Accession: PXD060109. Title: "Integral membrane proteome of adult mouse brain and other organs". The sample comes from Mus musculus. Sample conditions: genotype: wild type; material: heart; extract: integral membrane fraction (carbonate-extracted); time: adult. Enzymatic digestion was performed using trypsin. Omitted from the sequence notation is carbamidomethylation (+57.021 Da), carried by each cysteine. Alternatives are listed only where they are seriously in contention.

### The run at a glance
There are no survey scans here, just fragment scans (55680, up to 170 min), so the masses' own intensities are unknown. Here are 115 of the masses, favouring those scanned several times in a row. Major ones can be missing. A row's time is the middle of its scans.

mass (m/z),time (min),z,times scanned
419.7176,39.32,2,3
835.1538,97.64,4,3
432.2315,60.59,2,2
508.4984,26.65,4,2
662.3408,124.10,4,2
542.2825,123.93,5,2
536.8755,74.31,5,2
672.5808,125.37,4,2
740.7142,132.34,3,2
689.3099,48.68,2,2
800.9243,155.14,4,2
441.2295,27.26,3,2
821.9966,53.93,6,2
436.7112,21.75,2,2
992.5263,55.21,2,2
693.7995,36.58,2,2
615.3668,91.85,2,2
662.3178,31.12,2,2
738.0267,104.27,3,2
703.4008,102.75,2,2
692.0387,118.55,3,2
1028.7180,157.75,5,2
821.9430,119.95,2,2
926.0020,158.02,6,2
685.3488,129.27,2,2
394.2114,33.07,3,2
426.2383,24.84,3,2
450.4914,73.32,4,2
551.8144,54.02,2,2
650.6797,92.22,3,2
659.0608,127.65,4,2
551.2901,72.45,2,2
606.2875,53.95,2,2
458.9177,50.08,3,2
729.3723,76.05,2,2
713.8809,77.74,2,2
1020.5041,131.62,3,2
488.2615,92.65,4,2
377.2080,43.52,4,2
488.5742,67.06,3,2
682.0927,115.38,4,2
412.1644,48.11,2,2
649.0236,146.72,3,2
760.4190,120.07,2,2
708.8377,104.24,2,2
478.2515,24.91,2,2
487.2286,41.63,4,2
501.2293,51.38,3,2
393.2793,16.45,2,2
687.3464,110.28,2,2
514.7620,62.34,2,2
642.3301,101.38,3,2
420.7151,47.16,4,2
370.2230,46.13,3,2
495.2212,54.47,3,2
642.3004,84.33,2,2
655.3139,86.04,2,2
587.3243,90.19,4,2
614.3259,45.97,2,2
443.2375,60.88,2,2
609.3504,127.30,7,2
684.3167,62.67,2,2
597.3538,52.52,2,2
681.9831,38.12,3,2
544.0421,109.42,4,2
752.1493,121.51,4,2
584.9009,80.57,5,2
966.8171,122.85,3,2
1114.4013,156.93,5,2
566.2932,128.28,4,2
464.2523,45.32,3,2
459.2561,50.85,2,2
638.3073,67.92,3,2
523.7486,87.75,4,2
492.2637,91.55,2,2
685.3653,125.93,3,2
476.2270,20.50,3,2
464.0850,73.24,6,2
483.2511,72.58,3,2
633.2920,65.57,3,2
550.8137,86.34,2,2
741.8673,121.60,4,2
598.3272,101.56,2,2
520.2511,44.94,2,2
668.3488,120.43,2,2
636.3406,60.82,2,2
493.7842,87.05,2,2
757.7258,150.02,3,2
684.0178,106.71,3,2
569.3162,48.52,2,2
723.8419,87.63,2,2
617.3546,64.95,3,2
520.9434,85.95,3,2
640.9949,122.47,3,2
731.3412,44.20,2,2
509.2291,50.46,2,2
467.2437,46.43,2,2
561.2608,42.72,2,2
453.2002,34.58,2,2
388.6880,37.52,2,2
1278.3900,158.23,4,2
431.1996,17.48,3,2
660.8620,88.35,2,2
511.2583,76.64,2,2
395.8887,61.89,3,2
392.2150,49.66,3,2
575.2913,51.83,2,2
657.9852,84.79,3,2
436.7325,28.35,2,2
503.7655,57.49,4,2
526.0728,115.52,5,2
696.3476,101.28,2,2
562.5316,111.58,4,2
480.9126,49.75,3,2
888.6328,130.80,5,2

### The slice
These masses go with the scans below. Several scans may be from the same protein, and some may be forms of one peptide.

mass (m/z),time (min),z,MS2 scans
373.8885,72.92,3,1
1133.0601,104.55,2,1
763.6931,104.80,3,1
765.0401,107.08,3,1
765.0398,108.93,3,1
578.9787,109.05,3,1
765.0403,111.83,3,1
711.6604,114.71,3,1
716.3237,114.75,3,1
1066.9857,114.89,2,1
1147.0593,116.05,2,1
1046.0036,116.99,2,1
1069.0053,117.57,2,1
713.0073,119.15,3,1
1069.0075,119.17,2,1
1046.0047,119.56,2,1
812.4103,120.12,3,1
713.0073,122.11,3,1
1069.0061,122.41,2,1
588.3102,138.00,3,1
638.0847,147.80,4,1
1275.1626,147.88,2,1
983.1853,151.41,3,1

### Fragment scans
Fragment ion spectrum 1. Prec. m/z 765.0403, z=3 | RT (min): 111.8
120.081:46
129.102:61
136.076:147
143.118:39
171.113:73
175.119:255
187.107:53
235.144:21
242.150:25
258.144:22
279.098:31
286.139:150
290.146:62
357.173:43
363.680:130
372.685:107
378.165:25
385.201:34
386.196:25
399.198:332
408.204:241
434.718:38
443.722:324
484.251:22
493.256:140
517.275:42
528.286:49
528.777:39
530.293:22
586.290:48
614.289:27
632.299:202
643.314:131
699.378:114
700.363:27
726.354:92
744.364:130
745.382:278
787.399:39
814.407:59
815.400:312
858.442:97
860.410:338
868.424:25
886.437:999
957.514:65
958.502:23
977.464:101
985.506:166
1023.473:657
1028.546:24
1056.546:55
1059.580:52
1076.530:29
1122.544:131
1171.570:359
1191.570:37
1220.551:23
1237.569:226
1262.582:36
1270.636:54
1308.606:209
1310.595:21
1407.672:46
Assignment: RGTGGVDTAAVADVYDIS(+27.99)NIDR
How sure: very likely
Alternative assignments: none
Assigned peaks: 136.076 is immonium Y, 143.118 is internal AV-CO, 171.113 is internal AV, 175.119 is y1, 242.150 is internal AAV, 279.098 is internal YD, 286.139 is internal VAD, 290.146 is y2, 363.680 is b8-H2O 2+, 372.685 is b8 2+, 378.165 is internal DVY, 399.198 is b9-H2O 2+, 408.204 is b9 2+, 434.718 is b10-H2O 2+, 443.722 is b10 2+, 484.251 is b11-H2O 2+, 493.256 is b11 2+, 517.275 is y4, 528.286 is b6, 528.777 is b12 2+, 586.290 is b13 2+, 614.289 is y5-H2O, 632.299 is y5, 643.314 is b7, 726.354 is b8-H2O, 744.364 is b8, 745.382 is y6, 815.400 is b9, 858.442 is a10, 860.410 is y7, 868.424 is b10-H2O, 886.437 is b10, 957.514 is a11, 985.506 is b11, 1023.473 is y8, 1028.546 is a12, 1056.546 is b12, 1122.544 is y9, 1171.570 is b13, 1220.551 is y10-NH3, 1237.569 is y10, 1270.636 is b14, 1308.606 is y11, 1407.672 is y12

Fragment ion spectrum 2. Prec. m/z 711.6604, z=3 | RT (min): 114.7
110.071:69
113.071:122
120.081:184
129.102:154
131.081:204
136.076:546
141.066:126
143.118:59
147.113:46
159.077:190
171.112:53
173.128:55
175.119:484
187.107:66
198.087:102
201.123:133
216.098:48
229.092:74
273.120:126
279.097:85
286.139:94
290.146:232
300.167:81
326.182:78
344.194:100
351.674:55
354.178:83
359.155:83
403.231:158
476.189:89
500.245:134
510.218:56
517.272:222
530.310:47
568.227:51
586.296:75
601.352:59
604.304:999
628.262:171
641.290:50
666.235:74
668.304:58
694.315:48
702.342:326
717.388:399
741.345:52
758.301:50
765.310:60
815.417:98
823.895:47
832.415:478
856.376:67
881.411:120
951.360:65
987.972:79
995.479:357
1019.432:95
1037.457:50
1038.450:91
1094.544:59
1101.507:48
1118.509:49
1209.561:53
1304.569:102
Against scan 1, this peptide measures about 160.14 Da lighter. Recurring here: scan 1's y1, y2 and y4.
Assignment: GTGGVDTAAVADVYDISNIDR + an aluminium ion in place of three protons (+23.958 Da) (site open)
How sure: very likely
Alternative assignments: none
Assigned peaks: 131.081 is a2, 136.076 is immonium Y, 141.066 is b2-H2O, 143.118 is internal AV-CO, 159.077 is b2, 171.112 is internal AV, 173.128 is internal IS-CO, 175.119 is y1, 198.087 is b3-H2O, 201.123 is internal IS, 216.098 is b3, 273.120 is b4, 286.139 is internal VAD, 290.146 is y2, 354.178 is b5-H2O, 359.155 is internal DTAA, 403.231 is y3, 500.245 is y4-NH3, 510.218 is y8 2+, 517.272 is y4, 586.296 is y5-H2O, 604.304 is y5, 641.290 is b8-H2O, 717.388 is y6, 856.376 is y7, 1019.432 is y8, 1118.509 is y9, 1304.569 is y11

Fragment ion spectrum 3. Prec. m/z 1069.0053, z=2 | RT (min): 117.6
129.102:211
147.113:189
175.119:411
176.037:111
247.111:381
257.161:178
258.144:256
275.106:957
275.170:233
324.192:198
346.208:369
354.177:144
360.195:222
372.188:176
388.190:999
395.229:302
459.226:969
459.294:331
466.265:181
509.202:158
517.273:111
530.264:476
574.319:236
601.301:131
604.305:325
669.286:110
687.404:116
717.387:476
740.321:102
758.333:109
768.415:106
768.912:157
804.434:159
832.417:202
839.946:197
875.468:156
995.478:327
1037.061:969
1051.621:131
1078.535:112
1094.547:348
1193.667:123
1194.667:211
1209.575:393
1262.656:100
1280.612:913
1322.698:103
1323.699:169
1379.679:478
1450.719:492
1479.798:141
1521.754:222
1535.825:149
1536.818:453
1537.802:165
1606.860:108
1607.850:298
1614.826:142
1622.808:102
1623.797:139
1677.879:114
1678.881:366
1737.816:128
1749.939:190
Assignment: GTGGVDT(+27.99)AAVADVYDISNIDR
How sure: toss-up
Alternative assignments: GT(+27.99)GGVDTAAVADVYDISNIDR [long shot]
Assigned peaks, assuming the first: 175.119 is y1, 354.177 is b5-H2O, 372.188 is b5, 517.273 is y4, 604.305 is y5, 669.286 is b8-H2O, 717.387 is y6, 740.321 is b9-H2O, 758.333 is b9, 832.417 is y7, 995.478 is y8, 1094.547 is y9, 1209.575 is y10, 1280.612 is y11, 1379.679 is y12, 1450.719 is y13, 1521.754 is y14

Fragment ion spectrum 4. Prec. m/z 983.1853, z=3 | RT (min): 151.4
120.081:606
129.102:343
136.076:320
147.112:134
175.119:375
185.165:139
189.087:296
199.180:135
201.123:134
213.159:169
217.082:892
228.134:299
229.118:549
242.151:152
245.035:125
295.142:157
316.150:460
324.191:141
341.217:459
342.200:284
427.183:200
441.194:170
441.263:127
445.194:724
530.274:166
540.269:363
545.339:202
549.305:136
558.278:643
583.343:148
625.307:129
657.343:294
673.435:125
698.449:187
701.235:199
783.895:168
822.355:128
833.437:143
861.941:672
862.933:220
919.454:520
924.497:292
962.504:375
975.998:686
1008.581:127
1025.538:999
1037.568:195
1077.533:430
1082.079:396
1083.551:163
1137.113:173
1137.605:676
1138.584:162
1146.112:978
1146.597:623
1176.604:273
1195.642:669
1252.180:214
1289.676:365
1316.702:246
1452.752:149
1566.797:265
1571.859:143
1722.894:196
Assignment: SEVELVQIVIDGVNYLVDCEKKLER
How sure: near certain
Alternative assignments: none
Assigned peaks: 136.076 is immonium Y, 175.119 is y1, 185.165 is internal LV-CO, 189.087 is a2, 201.123 is internal EV-CO, 213.159 is internal LV, 217.082 is b2, 228.134 is internal VQ, 229.118 is internal EV, 242.151 is internal QI, 316.150 is b3, 324.191 is internal VEL-H2O, 341.217 is internal LVQ, 342.200 is internal VEL, 427.183 is b4-H2O, 445.194 is b4, 530.274 is y8-H2O 2+, 540.269 is b5-H2O, 545.339 is y4, 558.278 is b5, 657.343 is b6, 673.435 is y5, 783.895 is y12 2+, 833.437 is y13 2+, 861.941 is y14 2+, 919.454 is y15 2+, 962.504 is y7, 975.998 is y16 2+, 1025.538 is y17 2+, 1077.533 is y8, 1082.079 is y18 2+, 1137.113 is y19-H2O 2+, 1137.605 is y19-NH3 2+, 1146.112 is y19 2+, 1176.604 is y9, 1195.642 is y20 2+, 1252.180 is y21 2+, 1289.676 is y10, 1316.702 is y22 2+, 1452.752 is y11, 1566.797 is y12, 1722.894 is y14

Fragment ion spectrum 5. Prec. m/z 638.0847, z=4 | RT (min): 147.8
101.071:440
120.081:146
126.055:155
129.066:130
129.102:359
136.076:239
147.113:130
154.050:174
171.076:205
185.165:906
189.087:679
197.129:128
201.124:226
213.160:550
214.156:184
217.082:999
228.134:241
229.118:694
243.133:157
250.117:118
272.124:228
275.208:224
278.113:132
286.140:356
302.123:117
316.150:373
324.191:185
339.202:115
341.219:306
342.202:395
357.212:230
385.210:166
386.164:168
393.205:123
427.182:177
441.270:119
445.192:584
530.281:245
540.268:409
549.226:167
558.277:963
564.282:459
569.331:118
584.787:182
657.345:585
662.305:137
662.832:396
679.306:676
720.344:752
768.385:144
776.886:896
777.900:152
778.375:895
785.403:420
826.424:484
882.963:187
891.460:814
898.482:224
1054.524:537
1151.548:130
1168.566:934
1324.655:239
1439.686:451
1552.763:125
Against scan 4, the neutral mass is about 398.22 Da lighter. Recurring here: scan 4's b2, b3, b4, b5 and b6. Shifted by that mass: scan 4's y4 to 147.113 (y1 here), y5 to 275.208 (y2 here), y7 to 564.282 (y4 here), y8 to 679.306 (y5 here), y9 to 778.375 (y6 here).
Assignment: SEVELVQIVIDGVNYLVDCEKK
How sure: near certain
Alternative assignments: none
Assigned peaks: 101.071 is immonium Q, 129.102 is y1-H2O, 136.076 is immonium Y, 147.113 is y1, 185.165 is internal LV-CO, 189.087 is a2, 201.124 is internal EV-CO, 213.160 is internal LV, 217.082 is b2, 228.134 is internal VQ, 229.118 is internal EV, 243.133 is internal EL, 250.117 is internal NY-CO, 272.124 is internal DGV, 275.208 is y2, 278.113 is internal NY, 286.140 is internal IDG, 316.150 is b3, 324.191 is internal VEL-H2O, 341.219 is internal LVQ, 342.202 is internal VEL, 385.210 is internal VIDG, 386.164 is internal DGVN, 427.182 is b4-H2O, 441.270 is internal VELV, 445.192 is b4, 530.281 is a5, 540.268 is b5-H2O, 558.277 is b5, 564.282 is y4, 584.787 is y9 2+, 657.345 is b6, 662.832 is y11 2+, 679.306 is y5, 720.344 is y12 2+, 776.886 is y13 2+, 778.375 is y6, 785.403 is b7, 826.424 is y14 2+, 882.963 is y15 2+, 891.460 is y7, 898.482 is b8, 1054.524 is y8, 1151.548 is y9-NH3, 1168.566 is y9, 1324.655 is y11, 1439.686 is y12, 1552.763 is y13

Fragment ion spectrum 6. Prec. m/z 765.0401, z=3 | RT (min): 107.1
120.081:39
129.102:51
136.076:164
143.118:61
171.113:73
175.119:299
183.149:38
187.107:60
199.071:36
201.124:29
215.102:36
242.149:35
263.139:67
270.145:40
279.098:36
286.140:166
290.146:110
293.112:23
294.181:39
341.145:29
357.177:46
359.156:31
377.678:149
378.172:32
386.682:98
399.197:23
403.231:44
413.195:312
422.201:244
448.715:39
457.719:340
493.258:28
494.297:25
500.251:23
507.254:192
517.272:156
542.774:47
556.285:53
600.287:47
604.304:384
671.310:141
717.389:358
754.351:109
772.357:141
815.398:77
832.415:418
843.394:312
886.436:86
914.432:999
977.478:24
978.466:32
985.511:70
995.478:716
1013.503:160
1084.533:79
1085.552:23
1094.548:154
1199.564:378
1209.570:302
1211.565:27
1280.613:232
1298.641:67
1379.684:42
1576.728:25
Assignment: RGT(+27.99)GGVDTAAVADVYDISNIDR
How sure: toss-up
Alternative assignments: (+27.99)-RGTGGVDTAAVADVYDISNIDR [long shot]
Assigned peaks, assuming the first: 136.076 is immonium Y, 143.118 is internal AV-CO, 171.113 is internal AV, 175.119 is y1, 187.107 is internal VD-CO, 201.124 is internal IS, 215.102 is internal VD, 242.149 is internal AAV, 263.139 is internal VY, 279.098 is internal YD, 286.140 is internal VAD, 290.146 is y2, 357.177 is internal AVAD, 359.156 is internal DTAA, 377.678 is b8-H2O 2+, 378.172 is b8-NH3 2+, 386.682 is b8 2+, 403.231 is y3, 413.195 is b9-H2O 2+, 422.201 is b9 2+, 448.715 is b10-H2O 2+, 457.719 is b10 2+, 500.251 is y4-NH3, 507.254 is b11 2+, 517.272 is y4, 542.774 is b12 2+, 556.285 is b6, 600.287 is b13 2+, 604.304 is y5, 671.310 is b7, 717.389 is y6, 754.351 is b8-H2O, 772.357 is b8, 815.398 is a9, 832.415 is y7, 843.394 is b9, 886.436 is a10, 914.432 is b10, 985.511 is a11, 995.478 is y8, 1013.503 is b11, 1084.533 is b12, 1094.548 is y9, 1199.564 is b13, 1209.570 is y10, 1280.613 is y11, 1298.641 is b14, 1379.684 is y12, 1576.728 is b16

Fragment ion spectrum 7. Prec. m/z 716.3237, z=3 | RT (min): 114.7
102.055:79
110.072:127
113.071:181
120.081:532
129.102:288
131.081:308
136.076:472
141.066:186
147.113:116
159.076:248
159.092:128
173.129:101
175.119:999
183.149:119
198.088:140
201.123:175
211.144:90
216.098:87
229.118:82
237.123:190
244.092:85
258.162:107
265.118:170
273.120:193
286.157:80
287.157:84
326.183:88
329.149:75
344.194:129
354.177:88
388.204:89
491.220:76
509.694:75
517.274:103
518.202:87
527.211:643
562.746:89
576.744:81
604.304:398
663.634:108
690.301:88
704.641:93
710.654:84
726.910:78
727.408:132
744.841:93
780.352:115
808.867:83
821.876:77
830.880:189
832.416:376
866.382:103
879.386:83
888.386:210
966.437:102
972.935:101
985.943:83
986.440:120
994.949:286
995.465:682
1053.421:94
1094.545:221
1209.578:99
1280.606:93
Assignment: none found

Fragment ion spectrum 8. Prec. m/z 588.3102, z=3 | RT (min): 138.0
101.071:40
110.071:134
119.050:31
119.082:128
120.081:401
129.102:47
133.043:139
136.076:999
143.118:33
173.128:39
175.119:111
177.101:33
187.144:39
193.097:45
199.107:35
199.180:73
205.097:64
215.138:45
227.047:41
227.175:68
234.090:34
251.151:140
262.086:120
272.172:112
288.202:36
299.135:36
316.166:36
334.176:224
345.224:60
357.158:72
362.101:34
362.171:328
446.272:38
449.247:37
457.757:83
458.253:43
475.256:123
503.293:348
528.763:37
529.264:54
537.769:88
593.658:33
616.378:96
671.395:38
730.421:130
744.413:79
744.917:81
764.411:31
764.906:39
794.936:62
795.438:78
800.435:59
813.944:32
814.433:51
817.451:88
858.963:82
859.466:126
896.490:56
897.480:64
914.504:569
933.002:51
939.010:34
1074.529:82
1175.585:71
Assignment: (+27.99)-LGYILTCPSNLGTGLR
How sure: very likely
Alternative assignments: none
Assigned peaks: 133.043 is immonium C(cam), 136.076 is immonium Y, 175.119 is y1, 187.144 is internal LT-CO, 199.107 is b2, 199.180 is internal IL-CO, 215.138 is internal LT, 227.175 is internal IL, 234.090 is internal TC-CO, 262.086 is internal TC, 288.202 is y2, 299.135 is internal PSN, 334.176 is a3, 345.224 is y3, 362.171 is b3, 446.272 is y4, 449.247 is y9-NH3 2+, 457.757 is y9 2+, 475.256 is b4, 503.293 is y5, 528.763 is y10-H2O 2+, 529.264 is y10-NH3 2+, 537.769 is y10 2+, 616.378 is y6, 730.421 is y7, 800.435 is y8-NH3, 817.451 is y8, 896.490 is y9-H2O, 897.480 is y9-NH3, 914.504 is y9, 1074.529 is y10, 1175.585 is y11

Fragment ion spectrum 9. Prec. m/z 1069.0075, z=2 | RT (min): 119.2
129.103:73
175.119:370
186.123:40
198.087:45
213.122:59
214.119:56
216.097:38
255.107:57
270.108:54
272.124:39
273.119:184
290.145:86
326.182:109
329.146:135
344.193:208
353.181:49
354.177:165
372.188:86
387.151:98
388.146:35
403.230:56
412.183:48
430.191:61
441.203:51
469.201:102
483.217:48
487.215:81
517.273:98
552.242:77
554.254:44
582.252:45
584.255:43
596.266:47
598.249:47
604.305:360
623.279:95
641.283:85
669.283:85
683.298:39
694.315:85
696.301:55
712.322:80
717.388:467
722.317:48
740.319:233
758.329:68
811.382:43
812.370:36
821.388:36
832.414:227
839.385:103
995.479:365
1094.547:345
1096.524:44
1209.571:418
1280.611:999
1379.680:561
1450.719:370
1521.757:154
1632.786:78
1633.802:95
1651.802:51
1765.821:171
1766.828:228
Relative to scan 1, the neutral mass is about 156.10 Da lighter. Shared peaks include scan 1's y1, y2 and y4. Moved by the same mass: scan 1's b6 to 372.188 (b5 here), b7 to 487.215 (b6 here).
Assignment: GTGGVDT(+27.99)AAVADVYDISNIDR
How sure: very likely
Alternative assignments: none
Assigned peaks: 175.119 is y1, 198.087 is b3-H2O, 214.119 is internal GGV, 216.097 is b3, 255.107 is b4-H2O, 272.124 is internal GVD, 273.119 is b4, 290.145 is y2, 329.146 is internal GGVD, 344.193 is a5, 354.177 is b5-H2O, 372.188 is b5, 387.151 is internal DT(+27.99)AA, 403.230 is y3, 430.191 is internal DISN, 469.201 is b6-H2O, 487.215 is b6, 517.273 is y4, 598.249 is b7-H2O, 604.305 is y5, 669.283 is b8-H2O, 717.388 is y6, 740.319 is b9-H2O, 758.329 is b9, 832.414 is y7, 839.385 is b10-H2O, 995.479 is y8, 1094.547 is y9, 1209.571 is y10, 1280.611 is y11, 1379.680 is y12, 1450.719 is y13, 1521.757 is y14, 1632.786 is y15-H2O, 1633.802 is y15-H2O 13C, 1765.821 is y16, 1766.828 is y16 13C

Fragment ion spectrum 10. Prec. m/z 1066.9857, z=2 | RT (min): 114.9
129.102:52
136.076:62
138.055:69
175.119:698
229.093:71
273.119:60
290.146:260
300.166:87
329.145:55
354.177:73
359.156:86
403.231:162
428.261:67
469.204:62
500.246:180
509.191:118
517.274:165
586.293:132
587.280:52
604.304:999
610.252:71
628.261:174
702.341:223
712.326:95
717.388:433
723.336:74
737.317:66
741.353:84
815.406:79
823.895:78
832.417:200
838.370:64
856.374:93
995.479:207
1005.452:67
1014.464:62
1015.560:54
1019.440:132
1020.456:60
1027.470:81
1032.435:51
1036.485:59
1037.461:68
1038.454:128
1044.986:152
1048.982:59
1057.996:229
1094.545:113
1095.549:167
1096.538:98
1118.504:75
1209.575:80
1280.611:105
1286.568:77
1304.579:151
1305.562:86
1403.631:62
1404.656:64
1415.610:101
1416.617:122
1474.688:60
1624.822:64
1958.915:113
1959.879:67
Same neutral mass as scan 2, in a different charge state and at about the same time. A modification may sit on another residue here, which would move the fragments between the two sites. The peaks in common include that scan's b4, y1, y2, y3, y4, y5, y6 and y11.
Assignment: GTGGVDTAAVADVYDISNIDR + an aluminium ion in place of three protons (+23.958 Da) (site open)
How sure: very likely
Alternative assignments: none
Assigned peaks: 136.076 is immonium Y, 175.119 is y1, 273.119 is b4, 290.146 is y2, 329.145 is internal GGVD, 354.177 is b5-H2O, 359.156 is internal DTAA, 403.231 is y3, 469.204 is b6-H2O, 500.246 is y4-NH3, 517.274 is y4, 586.293 is y5-H2O, 587.280 is y5-NH3, 604.304 is y5, 712.326 is b9-H2O, 717.388 is y6, 832.417 is y7, 995.479 is y8, 1094.545 is y9, 1286.568 is y11-H2O, 1304.579 is y11, 1403.631 is y12, 1474.688 is y13

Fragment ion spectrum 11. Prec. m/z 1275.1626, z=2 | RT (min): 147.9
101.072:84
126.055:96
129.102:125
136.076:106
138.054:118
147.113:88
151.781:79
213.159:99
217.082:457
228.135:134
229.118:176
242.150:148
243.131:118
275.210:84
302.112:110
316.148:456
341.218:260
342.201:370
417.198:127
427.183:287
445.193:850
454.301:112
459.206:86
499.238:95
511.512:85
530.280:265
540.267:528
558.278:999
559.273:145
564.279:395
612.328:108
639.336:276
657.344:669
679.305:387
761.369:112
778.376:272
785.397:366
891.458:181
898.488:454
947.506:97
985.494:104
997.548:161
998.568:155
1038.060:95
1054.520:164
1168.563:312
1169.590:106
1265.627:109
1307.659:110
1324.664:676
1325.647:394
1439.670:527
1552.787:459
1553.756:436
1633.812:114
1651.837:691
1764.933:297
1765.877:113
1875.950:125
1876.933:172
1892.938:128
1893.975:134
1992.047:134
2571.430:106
Same neutral mass as scan 5, in a different charge state and at about the same time. Recurring here: that scan's y5, y6, y7, y8, y9, y11, y12 and y13.
Assignment: SEVELVQIVIDGVNYLVDCEKK
How sure: near certain
Alternative assignments: none
Assigned peaks: 101.072 is immonium Q, 129.102 is y1-H2O, 136.076 is immonium Y, 147.113 is y1, 213.159 is internal LV, 217.082 is b2, 228.135 is internal VQ, 229.118 is internal EV, 242.150 is internal QI, 275.210 is y2, 316.148 is b3, 341.218 is internal LVQ, 342.201 is internal VEL, 417.198 is a4, 427.183 is b4-H2O, 445.193 is b4, 454.301 is internal LVQI, 530.280 is a5, 540.267 is b5-H2O, 558.278 is b5, 564.279 is y4, 639.336 is b6-H2O, 657.344 is b6, 679.305 is y5, 778.376 is y6, 785.397 is b7, 891.458 is y7, 898.488 is b8, 997.548 is b9, 1054.520 is y8, 1168.563 is y9, 1324.664 is y11, 1439.670 is y12, 1552.787 is y13, 1633.812 is y14-H2O, 1651.837 is y14, 1764.933 is y15, 1875.950 is y16-NH3, 1992.047 is y17

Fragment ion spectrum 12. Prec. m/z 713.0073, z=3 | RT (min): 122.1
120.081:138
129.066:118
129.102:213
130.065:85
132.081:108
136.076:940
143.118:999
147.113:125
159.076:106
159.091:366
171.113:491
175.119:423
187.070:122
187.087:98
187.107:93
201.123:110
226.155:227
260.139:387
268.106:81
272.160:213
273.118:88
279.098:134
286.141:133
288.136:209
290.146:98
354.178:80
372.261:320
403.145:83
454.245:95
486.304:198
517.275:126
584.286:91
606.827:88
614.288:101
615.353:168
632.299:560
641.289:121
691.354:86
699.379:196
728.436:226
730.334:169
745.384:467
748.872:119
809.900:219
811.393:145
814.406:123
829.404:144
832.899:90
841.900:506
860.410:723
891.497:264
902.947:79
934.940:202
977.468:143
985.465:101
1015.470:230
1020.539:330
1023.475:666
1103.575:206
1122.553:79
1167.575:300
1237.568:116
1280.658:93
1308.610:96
Same neutral mass as scan 9, in a different charge state, but 3 min later. A modification may sit on another residue here, which would move the fragments between the two sites. Shared peaks include scan 9's b4, y1, y2 and y4.
Assignment: GTGGVDTAAVADVYDIS(+27.99)NIDR
How sure: very likely
Alternative assignments: none
Assigned peaks: 136.076 is immonium Y, 159.076 is b2, 175.119 is y1, 273.118 is b4, 286.141 is internal VAD, 290.146 is y2, 354.178 is b5-H2O, 517.275 is y4, 614.288 is y5-H2O, 632.299 is y5, 641.289 is b8-H2O, 730.334 is b9, 745.384 is y6, 811.393 is b10-H2O, 829.404 is b10, 860.410 is y7, 1015.470 is b12, 1023.475 is y8, 1237.568 is y10, 1308.610 is y11

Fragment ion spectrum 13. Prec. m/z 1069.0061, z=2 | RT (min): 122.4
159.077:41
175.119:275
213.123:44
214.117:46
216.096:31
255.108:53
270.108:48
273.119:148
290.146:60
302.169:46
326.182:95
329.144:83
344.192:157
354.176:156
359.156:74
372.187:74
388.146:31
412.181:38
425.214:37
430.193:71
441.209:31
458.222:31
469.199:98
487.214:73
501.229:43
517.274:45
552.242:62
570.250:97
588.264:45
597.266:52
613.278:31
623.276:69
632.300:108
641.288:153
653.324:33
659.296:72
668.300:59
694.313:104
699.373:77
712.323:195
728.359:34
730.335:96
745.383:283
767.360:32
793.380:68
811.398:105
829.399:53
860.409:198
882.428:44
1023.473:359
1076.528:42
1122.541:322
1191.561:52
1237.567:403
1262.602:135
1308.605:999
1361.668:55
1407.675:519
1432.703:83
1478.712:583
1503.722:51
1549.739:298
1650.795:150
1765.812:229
The same neutral mass as scan 12, at another charge and at about the same time. Recurring here: that scan's y2, y4, y5, y6, y7, y8, y10 and y11.
Assignment: GTGGVDTAAVADVYDIS(+27.99)NIDR
How sure: very likely
Alternative assignments: none
Assigned peaks: 159.077 is b2, 175.119 is y1, 214.117 is internal GGV, 216.096 is b3, 255.108 is b4-H2O, 273.119 is b4, 290.146 is y2, 329.144 is internal GGVD, 344.192 is a5, 354.176 is b5-H2O, 359.156 is internal DTAA, 372.187 is b5, 469.199 is b6-H2O, 487.214 is b6, 517.274 is y4, 570.250 is b7-H2O, 588.264 is b7, 632.300 is y5, 641.288 is b8-H2O, 659.296 is b8, 712.323 is b9-H2O, 728.359 is y6-NH3, 730.335 is b9, 745.383 is y6, 811.398 is b10-H2O, 829.399 is b10, 860.409 is y7, 882.428 is b11-H2O, 1023.473 is y8, 1122.541 is y9, 1237.567 is y10, 1308.605 is y11, 1407.675 is y12, 1478.712 is y13, 1549.739 is y14, 1650.795 is y15, 1765.812 is y16

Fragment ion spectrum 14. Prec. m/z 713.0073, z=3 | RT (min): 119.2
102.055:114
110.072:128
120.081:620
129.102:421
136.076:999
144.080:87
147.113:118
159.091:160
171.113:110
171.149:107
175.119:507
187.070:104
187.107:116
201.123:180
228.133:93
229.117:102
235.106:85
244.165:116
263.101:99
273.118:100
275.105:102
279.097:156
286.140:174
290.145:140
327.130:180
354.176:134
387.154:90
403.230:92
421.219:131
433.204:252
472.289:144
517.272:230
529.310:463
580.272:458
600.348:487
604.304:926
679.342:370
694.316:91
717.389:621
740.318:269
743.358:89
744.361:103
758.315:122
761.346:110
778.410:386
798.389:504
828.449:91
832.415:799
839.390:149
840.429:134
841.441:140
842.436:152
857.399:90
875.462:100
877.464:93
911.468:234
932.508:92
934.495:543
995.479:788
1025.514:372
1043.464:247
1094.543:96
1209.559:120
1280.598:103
Same precursor as scan 12, but 3 min earlier. A modification may sit on another residue here, which would move the fragments between the two sites. Shared peaks include scan 12's b4, y1, y2 and y4.
Assignment: GTGGVDT(+27.99)AAVADVYDISNIDR
How sure: toss-up
Alternative assignments: GT(+27.99)GGVDTAAVADVYDISNIDR [long shot]; (+27.99)-GTGGVDTAAVADVYDISNIDR [long shot]
Assigned peaks, assuming the first: 136.076 is immonium Y, 171.113 is internal AV, 175.119 is y1, 187.070 is internal AD, 201.123 is internal IS, 228.133 is internal NI, 229.117 is internal DI, 273.118 is b4, 279.097 is internal YD, 286.140 is internal VAD, 290.145 is y2, 354.176 is b5-H2O, 387.154 is internal DT(+27.99)AA, 403.230 is y3, 517.272 is y4, 604.304 is y5, 717.389 is y6, 740.318 is b9-H2O, 832.415 is y7, 839.390 is b10-H2O, 857.399 is b10, 995.479 is y8, 1043.464 is b12, 1094.543 is y9

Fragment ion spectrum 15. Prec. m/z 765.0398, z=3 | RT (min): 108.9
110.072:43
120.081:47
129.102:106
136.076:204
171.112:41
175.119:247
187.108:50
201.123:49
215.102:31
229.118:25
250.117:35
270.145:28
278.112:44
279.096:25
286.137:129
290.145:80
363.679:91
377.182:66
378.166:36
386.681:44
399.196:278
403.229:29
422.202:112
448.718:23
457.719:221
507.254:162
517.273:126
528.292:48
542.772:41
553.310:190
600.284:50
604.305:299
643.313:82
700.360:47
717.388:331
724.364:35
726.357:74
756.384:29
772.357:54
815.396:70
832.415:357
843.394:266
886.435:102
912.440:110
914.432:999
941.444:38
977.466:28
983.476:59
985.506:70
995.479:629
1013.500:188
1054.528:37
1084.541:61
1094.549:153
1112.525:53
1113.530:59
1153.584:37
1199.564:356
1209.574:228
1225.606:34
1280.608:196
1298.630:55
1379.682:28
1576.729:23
Same precursor as scan 1, but 3 min earlier. A modification may sit on another residue here, which would move the fragments between the two sites. Shared peaks include that scan's b6, b7, y1, y2 and y4.
Assignment: RGTGGVDT(+27.99)AAVADVYDISNIDR
How sure: very likely
Alternative assignments: none
Assigned peaks: 136.076 is immonium Y, 171.112 is internal AV, 175.119 is y1, 187.108 is internal VD-CO, 201.123 is internal IS, 215.102 is internal VD, 229.118 is internal DI, 279.096 is internal YD, 286.137 is internal VAD, 290.145 is y2, 378.166 is b8-NH3 2+, 386.681 is b8 2+, 403.229 is y3, 422.202 is b9 2+, 448.718 is b10-H2O 2+, 457.719 is b10 2+, 507.254 is b11 2+, 517.273 is y4, 528.292 is b6, 542.772 is b12 2+, 600.284 is b13 2+, 604.305 is y5, 643.313 is b7, 700.360 is y6-NH3, 717.388 is y6, 772.357 is b8, 815.396 is y7-NH3, 832.415 is y7, 843.394 is b9, 886.435 is a10, 914.432 is b10, 977.466 is y8-H2O, 985.506 is a11, 995.479 is y8, 1013.500 is b11, 1084.541 is b12, 1094.549 is y9, 1199.564 is b13, 1209.574 is y10, 1280.608 is y11, 1298.630 is b14, 1379.682 is y12, 1576.729 is b16

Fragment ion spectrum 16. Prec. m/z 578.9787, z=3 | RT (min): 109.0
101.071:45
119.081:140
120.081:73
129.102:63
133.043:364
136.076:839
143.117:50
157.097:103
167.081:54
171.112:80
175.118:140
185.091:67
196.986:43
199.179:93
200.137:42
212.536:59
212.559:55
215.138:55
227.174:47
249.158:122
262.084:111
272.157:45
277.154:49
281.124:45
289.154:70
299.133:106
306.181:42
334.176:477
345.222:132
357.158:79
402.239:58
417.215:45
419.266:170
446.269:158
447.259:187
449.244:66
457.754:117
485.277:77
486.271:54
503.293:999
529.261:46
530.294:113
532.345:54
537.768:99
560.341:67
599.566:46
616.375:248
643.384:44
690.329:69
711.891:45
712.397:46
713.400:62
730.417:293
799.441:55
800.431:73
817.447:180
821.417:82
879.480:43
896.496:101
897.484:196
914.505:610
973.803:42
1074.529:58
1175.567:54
Compared with scan 8, the neutral mass is about 27.99 Da lighter. The peaks in common include scan 8's y6, y7, y8, y9, y9 2+, y10, y10 2+ and y11. Moved by the same mass: that scan's b2 to 171.112, b3 to 334.176, b4 to 447.259.
Assignment: LGYILTCPSNLGTGLR
How sure: near certain
Alternative assignments: none
Assigned peaks: 133.043 is immonium C(cam), 136.076 is immonium Y, 143.117 is a2, 157.097 is internal PS-CO, 167.081 is internal PS-H2O, 171.112 is b2, 175.118 is y1, 185.091 is internal PS, 199.179 is internal IL-CO, 215.138 is internal LT, 227.174 is internal IL, 249.158 is internal YI-CO, 262.084 is internal TC, 272.157 is internal LGT, 277.154 is internal YI, 281.124 is internal PSN-H2O, 299.133 is internal PSN, 306.181 is a3, 334.176 is b3, 345.222 is y3, 419.266 is a4, 446.269 is y4, 447.259 is b4, 449.244 is y9-NH3 2+, 457.754 is y9 2+, 485.277 is y5-H2O, 503.293 is y5, 529.261 is y10-NH3 2+, 532.345 is a5, 537.768 is y10 2+, 560.341 is b5, 616.375 is y6, 643.384 is b6-H2O, 730.417 is y7, 799.441 is y8-H2O, 817.447 is y8, 821.417 is b7, 896.496 is y9-H2O, 897.484 is y9-NH3, 914.505 is y9, 1074.529 is y10, 1175.567 is y11

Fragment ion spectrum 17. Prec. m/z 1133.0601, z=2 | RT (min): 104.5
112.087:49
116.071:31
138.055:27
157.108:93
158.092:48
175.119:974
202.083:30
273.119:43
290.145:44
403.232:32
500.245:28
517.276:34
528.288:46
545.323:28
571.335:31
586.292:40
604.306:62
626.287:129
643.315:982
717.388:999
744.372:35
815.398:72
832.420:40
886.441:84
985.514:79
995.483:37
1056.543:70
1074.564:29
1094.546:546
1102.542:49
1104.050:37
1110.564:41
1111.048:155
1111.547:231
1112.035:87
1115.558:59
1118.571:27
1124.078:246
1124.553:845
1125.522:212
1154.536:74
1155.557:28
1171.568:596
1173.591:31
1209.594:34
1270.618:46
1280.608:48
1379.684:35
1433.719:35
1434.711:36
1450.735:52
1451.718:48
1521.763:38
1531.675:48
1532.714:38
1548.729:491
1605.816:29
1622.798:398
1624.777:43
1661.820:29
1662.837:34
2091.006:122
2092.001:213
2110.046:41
Relative to scan 15, this peptide measures about 27.99 Da lighter. Recurring here: scan 15's y5, y6, y7, y8, y9, y10, y11 and y12. Moved by the same mass: that scan's b8 to 744.372, b9 to 815.398, b10 to 886.441, b11 to 985.514, b12 to 1056.543.
Assignment: RGTGGVDTAAVADVYDISNIDR
How sure: near certain
Alternative assignments: none
Assigned peaks: 112.087 is immonium R-NH3, 157.108 is y1-H2O, 158.092 is y1-NH3, 175.119 is y1, 202.083 is internal SN, 273.119 is y2-NH3, 290.145 is y2, 403.232 is y3, 500.245 is y4-NH3, 517.276 is y4, 528.288 is b6, 586.292 is b13 2+, 604.306 is y5, 626.287 is b7-NH3, 643.315 is b7, 717.388 is y6, 744.372 is b8, 815.398 is b9, 832.420 is y7, 886.441 is b10, 985.514 is b11, 995.483 is y8, 1056.543 is b12, 1094.546 is y9, 1124.553 is p-NH3 2+, 1154.536 is b13-NH3, 1171.568 is b13, 1209.594 is y10, 1270.618 is b14, 1280.608 is y11, 1379.684 is y12, 1433.719 is b15, 1434.711 is b15 13C, 1450.735 is y13, 1521.763 is y14, 1531.675 is b16-NH3, 1548.729 is b16, 1622.798 is y15, 1661.820 is b17, 1662.837 is b17 13C, 2091.006 is b21, 2092.001 is y21-NH3

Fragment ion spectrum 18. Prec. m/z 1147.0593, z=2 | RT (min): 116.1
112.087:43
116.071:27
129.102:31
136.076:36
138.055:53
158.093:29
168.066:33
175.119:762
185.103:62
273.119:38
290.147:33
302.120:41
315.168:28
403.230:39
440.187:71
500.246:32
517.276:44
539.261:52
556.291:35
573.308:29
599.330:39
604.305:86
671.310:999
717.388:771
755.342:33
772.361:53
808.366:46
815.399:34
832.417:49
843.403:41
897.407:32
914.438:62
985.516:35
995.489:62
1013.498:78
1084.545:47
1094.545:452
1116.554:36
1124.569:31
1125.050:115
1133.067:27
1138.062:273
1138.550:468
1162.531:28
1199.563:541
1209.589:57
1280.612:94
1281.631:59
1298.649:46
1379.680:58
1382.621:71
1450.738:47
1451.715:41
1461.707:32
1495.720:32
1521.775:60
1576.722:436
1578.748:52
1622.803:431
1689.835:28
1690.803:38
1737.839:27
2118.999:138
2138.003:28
The same neutral mass as scan 1, in a different charge state, but 4 min later. A modification may sit on another residue here, which would move the fragments between the two sites. Shared peaks include scan 1's y1, y2 and y4.
Assignment: (+27.99)-RGTGGVDTAAVADVYDISNIDR
How sure: very likely
Alternative assignments: none
Assigned peaks: 112.087 is immonium R-NH3, 136.076 is immonium Y, 158.093 is y1-NH3, 175.119 is y1, 185.103 is b1, 273.119 is y2-NH3, 290.147 is y2, 315.168 is internal ISN, 403.230 is y3, 440.187 is b5-NH3, 500.246 is y4-NH3, 517.276 is y4, 539.261 is b6-NH3, 556.291 is b6, 604.305 is y5, 671.310 is b7, 717.388 is y6, 755.342 is b8-NH3, 772.361 is b8, 815.399 is y7-NH3, 832.417 is y7, 843.403 is b9, 897.407 is b10-NH3, 914.438 is b10, 995.489 is y8, 1013.498 is b11, 1084.545 is b12, 1094.545 is y9, 1138.062 is p-H2O 2+, 1138.550 is p-NH3 2+, 1199.563 is b13, 1209.589 is y10, 1280.612 is y11, 1281.631 is b14-NH3, 1298.649 is b14, 1379.680 is y12, 1450.738 is y13, 1461.707 is b15, 1521.775 is y14, 1576.722 is b16, 1622.803 is y15, 1689.835 is b17, 1737.839 is y16, 2118.999 is b21

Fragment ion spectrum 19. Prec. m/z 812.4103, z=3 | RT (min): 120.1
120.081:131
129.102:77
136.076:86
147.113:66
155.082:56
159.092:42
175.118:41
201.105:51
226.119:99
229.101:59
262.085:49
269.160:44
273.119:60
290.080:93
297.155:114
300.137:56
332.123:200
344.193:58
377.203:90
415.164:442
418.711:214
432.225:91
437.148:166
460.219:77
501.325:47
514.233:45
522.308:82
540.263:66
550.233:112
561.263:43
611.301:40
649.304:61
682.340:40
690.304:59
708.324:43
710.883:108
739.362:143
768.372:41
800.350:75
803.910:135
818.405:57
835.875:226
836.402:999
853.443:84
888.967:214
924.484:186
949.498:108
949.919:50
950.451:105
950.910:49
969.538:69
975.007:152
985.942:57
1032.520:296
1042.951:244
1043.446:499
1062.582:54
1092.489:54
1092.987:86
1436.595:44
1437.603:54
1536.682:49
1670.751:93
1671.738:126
Assignment: GTGGVDTAAVADVYDISNIDRIGR
How sure: very likely
Alternative assignments: none
Assigned peaks: 136.076 is immonium Y, 175.118 is y1, 273.119 is b4, 501.325 is y4, 522.308 is y9 2+, 710.883 is y12 2+, 803.910 is y14 2+, 853.443 is y15 2+, 888.967 is y16 2+, 924.484 is y17 2+, 975.007 is y18 2+, 1032.520 is y19 2+

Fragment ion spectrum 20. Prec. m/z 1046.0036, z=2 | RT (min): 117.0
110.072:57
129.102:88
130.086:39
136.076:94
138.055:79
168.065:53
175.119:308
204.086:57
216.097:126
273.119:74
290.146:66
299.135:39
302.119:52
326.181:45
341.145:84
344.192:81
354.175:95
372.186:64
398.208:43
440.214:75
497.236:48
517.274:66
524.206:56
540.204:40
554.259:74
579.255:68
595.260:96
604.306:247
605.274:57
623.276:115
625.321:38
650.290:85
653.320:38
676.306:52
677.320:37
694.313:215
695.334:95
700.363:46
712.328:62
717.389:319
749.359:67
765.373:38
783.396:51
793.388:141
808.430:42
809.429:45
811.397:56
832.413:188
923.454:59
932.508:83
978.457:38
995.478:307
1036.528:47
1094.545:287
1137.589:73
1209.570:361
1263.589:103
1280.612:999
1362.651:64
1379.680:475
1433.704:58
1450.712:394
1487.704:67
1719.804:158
Compared with scan 10, this peptide measures about 41.96 Da lighter. The peaks in common include that scan's y1, y2, y4, y5, y6, y7, y8 and y9.
Assignment: GTGGVD(-18.01)TAAVADVYDISNIDR
How sure: toss-up
Alternative assignments: GTGGVDT(-18.01)AAVADVYDISNIDR [long shot]
Assigned peaks, assuming the first: 136.076 is immonium Y, 175.119 is y1, 216.097 is b3, 273.119 is b4, 290.146 is y2, 341.145 is internal D(-18.01)TAA, 344.192 is a5, 354.175 is b5-H2O, 372.186 is b5, 517.274 is y4, 604.306 is y5, 623.276 is b8-H2O, 694.313 is b9-H2O, 700.363 is y6-NH3, 712.328 is b9, 717.389 is y6, 783.396 is a10, 793.388 is b10-H2O, 811.397 is b10, 832.413 is y7, 978.457 is y8-NH3, 995.478 is y8, 1094.545 is y9, 1209.570 is y10, 1263.589 is y11-NH3, 1280.612 is y11, 1362.651 is y12-NH3, 1379.680 is y12, 1433.704 is y13-NH3, 1450.712 is y13, 1487.704 is b16, 1719.804 is y16

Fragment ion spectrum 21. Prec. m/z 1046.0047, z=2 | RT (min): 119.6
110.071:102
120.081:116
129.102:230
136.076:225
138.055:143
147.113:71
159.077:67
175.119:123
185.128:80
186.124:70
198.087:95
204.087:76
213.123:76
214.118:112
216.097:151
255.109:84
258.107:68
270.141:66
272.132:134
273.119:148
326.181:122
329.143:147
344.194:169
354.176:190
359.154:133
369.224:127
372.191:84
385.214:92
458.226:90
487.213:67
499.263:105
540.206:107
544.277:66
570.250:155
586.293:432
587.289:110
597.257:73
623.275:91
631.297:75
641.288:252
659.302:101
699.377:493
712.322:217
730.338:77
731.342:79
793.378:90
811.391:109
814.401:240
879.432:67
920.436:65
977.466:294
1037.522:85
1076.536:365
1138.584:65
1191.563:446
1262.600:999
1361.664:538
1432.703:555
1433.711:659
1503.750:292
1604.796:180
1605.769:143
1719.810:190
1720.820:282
Relative to scan 10, the neutral mass is about 41.96 Da lighter. Recurring here: that scan's b4 and y1. Shifted by that mass: that scan's y11 to 1262.600, y12 to 1361.664, y13 to 1432.703.
Assignment: GTGGVDTAAVADVYDISNID(-18.01)R
How sure: very likely
Alternative assignments: none
Assigned peaks: 136.076 is immonium Y, 159.077 is b2, 175.119 is y1, 198.087 is b3-H2O, 214.118 is internal GGV, 216.097 is b3, 255.109 is b4-H2O, 272.132 is y2, 273.119 is b4, 329.143 is internal GGVD, 344.194 is a5, 354.176 is b5-H2O, 359.154 is internal DTAA, 372.191 is b5, 385.214 is y3, 487.213 is b6, 499.263 is y4, 570.250 is b7-H2O, 586.293 is y5, 587.289 is y10-H2O 2+, 641.288 is b8-H2O, 659.302 is b8, 699.377 is y6, 712.322 is b9-H2O, 730.338 is b9, 811.391 is b10-H2O, 814.401 is y7, 977.466 is y8, 1076.536 is y9, 1191.563 is y10, 1262.600 is y11, 1361.664 is y12, 1432.703 is y13, 1433.711 is y13 13C, 1503.750 is y14, 1604.796 is y15, 1719.810 is y16, 1720.820 is y16 13C

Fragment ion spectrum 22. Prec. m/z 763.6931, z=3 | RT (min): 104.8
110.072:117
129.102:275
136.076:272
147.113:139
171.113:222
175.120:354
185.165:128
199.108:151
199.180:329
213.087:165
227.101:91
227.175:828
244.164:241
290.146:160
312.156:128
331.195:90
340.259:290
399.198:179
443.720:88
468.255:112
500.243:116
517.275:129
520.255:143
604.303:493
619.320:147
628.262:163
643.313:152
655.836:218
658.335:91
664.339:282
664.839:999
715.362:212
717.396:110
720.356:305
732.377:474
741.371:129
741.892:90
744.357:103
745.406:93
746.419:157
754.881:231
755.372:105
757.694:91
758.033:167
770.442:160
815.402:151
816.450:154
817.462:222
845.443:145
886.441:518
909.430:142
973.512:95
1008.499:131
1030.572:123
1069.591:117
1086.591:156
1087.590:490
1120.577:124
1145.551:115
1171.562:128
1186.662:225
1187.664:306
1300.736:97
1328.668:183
Assignment: RGTGGVDTAAVADVYDISNIDR with an aluminium ion in place of three protons (+23.958 Da) (unlocalised)
How sure: toss-up
Alternative assignments: none
Assigned peaks: 136.076 is immonium Y, 175.120 is y1, 290.146 is y2, 399.198 is b9-H2O 2+, 443.720 is b10 2+, 500.243 is y4-NH3, 517.275 is y4, 520.255 is b12-NH3 2+, 604.303 is y5, 643.313 is b7, 717.396 is y6, 744.357 is b8, 757.694 is p-H2O 3+, 758.033 is p-NH3 3+, 815.402 is b9, 886.441 is b10, 1171.562 is b13

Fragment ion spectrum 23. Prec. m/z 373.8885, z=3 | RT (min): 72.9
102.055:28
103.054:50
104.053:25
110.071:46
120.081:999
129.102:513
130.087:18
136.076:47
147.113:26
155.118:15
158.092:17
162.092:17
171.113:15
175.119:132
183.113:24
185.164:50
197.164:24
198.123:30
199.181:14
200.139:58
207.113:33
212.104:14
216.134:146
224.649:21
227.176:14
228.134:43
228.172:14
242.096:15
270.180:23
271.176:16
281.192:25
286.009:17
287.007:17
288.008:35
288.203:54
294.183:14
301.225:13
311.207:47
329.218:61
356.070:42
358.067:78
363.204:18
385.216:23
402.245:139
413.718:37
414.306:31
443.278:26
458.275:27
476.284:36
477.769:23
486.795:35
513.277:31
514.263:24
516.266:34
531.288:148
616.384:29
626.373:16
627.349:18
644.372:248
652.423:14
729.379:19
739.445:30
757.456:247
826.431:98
Assignment: FSKILENLR
How sure: near certain
Alternative assignments: none
Assigned peaks: 102.055 is immonium E, 120.081 is immonium F, 158.092 is y1-NH3, 175.119 is y1, 198.123 is internal SK-H2O, 199.181 is internal IL-CO, 200.139 is internal NL-CO, 207.113 is a2, 216.134 is internal SK, 227.176 is internal IL, 228.134 is internal NL, 271.176 is y2-NH3, 288.203 is y2, 311.207 is internal SKI-H2O, 329.218 is internal SKI, 363.204 is b3, 385.216 is y3-NH3, 402.245 is y3, 443.278 is y7 2+, 458.275 is b4-H2O, 476.284 is b4, 486.795 is y8 2+, 513.277 is y4-H2O, 514.263 is y4-NH3, 531.288 is y4, 627.349 is y5-NH3, 644.372 is y5, 739.445 is y6-H2O, 757.456 is y6

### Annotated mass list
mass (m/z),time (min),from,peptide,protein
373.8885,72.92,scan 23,FSKILENLR,Ckmt2
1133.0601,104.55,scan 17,RGTGGVDTAAVADVYDISNIDR,Ckmt2
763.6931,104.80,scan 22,RGTGGVDTAAVADVYDISNIDR with an aluminium ion in place of three protons (+23.958 Da); the site is not settled (only a guess),"Ckmt2, if the peptide is right"
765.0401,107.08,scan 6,RGT(+27.99)GGVDTAAVADVYDISNIDR (only a guess),"Ckmt2, if the peptide is right"
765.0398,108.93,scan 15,RGTGGVDT(+27.99)AAVADVYDISNIDR,Ckmt2
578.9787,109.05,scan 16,LGYILTCPSNLGTGLR,Ckmt2 (or a close relative)
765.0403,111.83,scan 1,RGTGGVDTAAVADVYDIS(+27.99)NIDR,Ckmt2
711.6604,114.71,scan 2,GTGGVDTAAVADVYDISNIDR with an aluminium ion in place of three protons (+23.958 Da) (unlocalised),Ckmt2
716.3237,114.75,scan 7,unlabelled,-
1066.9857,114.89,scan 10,"GTGGVDTAAVADVYDISNIDR, carrying an aluminium ion in place of three protons (+23.958 Da) at an undetermined site",Ckmt2
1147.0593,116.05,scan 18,(+27.99)-RGTGGVDTAAVADVYDISNIDR,Ckmt2
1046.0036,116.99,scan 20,GTGGVD(-18.01)TAAVADVYDISNIDR (site uncertain),Ckmt2
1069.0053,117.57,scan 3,GTGGVDT(+27.99)AAVADVYDISNIDR (only a guess),"Ckmt2, if the peptide is right"
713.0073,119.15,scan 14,GTGGVDT(+27.99)AAVADVYDISNIDR (uncertain),"Ckmt2, if the peptide is right"
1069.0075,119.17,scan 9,GTGGVDT(+27.99)AAVADVYDISNIDR,Ckmt2
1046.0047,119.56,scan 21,GTGGVDTAAVADVYDISNID(-18.01)R,Ckmt2
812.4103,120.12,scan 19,GTGGVDTAAVADVYDISNIDRIGR,Ckmt2
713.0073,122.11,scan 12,GTGGVDTAAVADVYDIS(+27.99)NIDR,Ckmt2
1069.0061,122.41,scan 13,GTGGVDTAAVADVYDIS(+27.99)NIDR,Ckmt2
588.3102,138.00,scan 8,(+27.99)-LGYILTCPSNLGTGLR,Ckmt2 (or a close relative)
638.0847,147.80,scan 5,SEVELVQIVIDGVNYLVDCEKK,Ckmt2
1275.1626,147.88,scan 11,SEVELVQIVIDGVNYLVDCEKK,Ckmt2
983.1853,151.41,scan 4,SEVELVQIVIDGVNYLVDCEKKLER,Ckmt2

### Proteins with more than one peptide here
- Scans 1, 2, 4, 5, 8, 9, 10, 11, 12, 13, 15, 16, 17, 18, 19, 20, 21 and 23: 7 peptides of Creatine kinase S-type, mitochondrial (Ckmt2, Q6P8J7). These scans cover residues 311-326, 342-350 and 354-403 of its 419 residues. 1 of the peptides could also come from a close relative. Scans 3, 6, 14 and 22 may belong here too.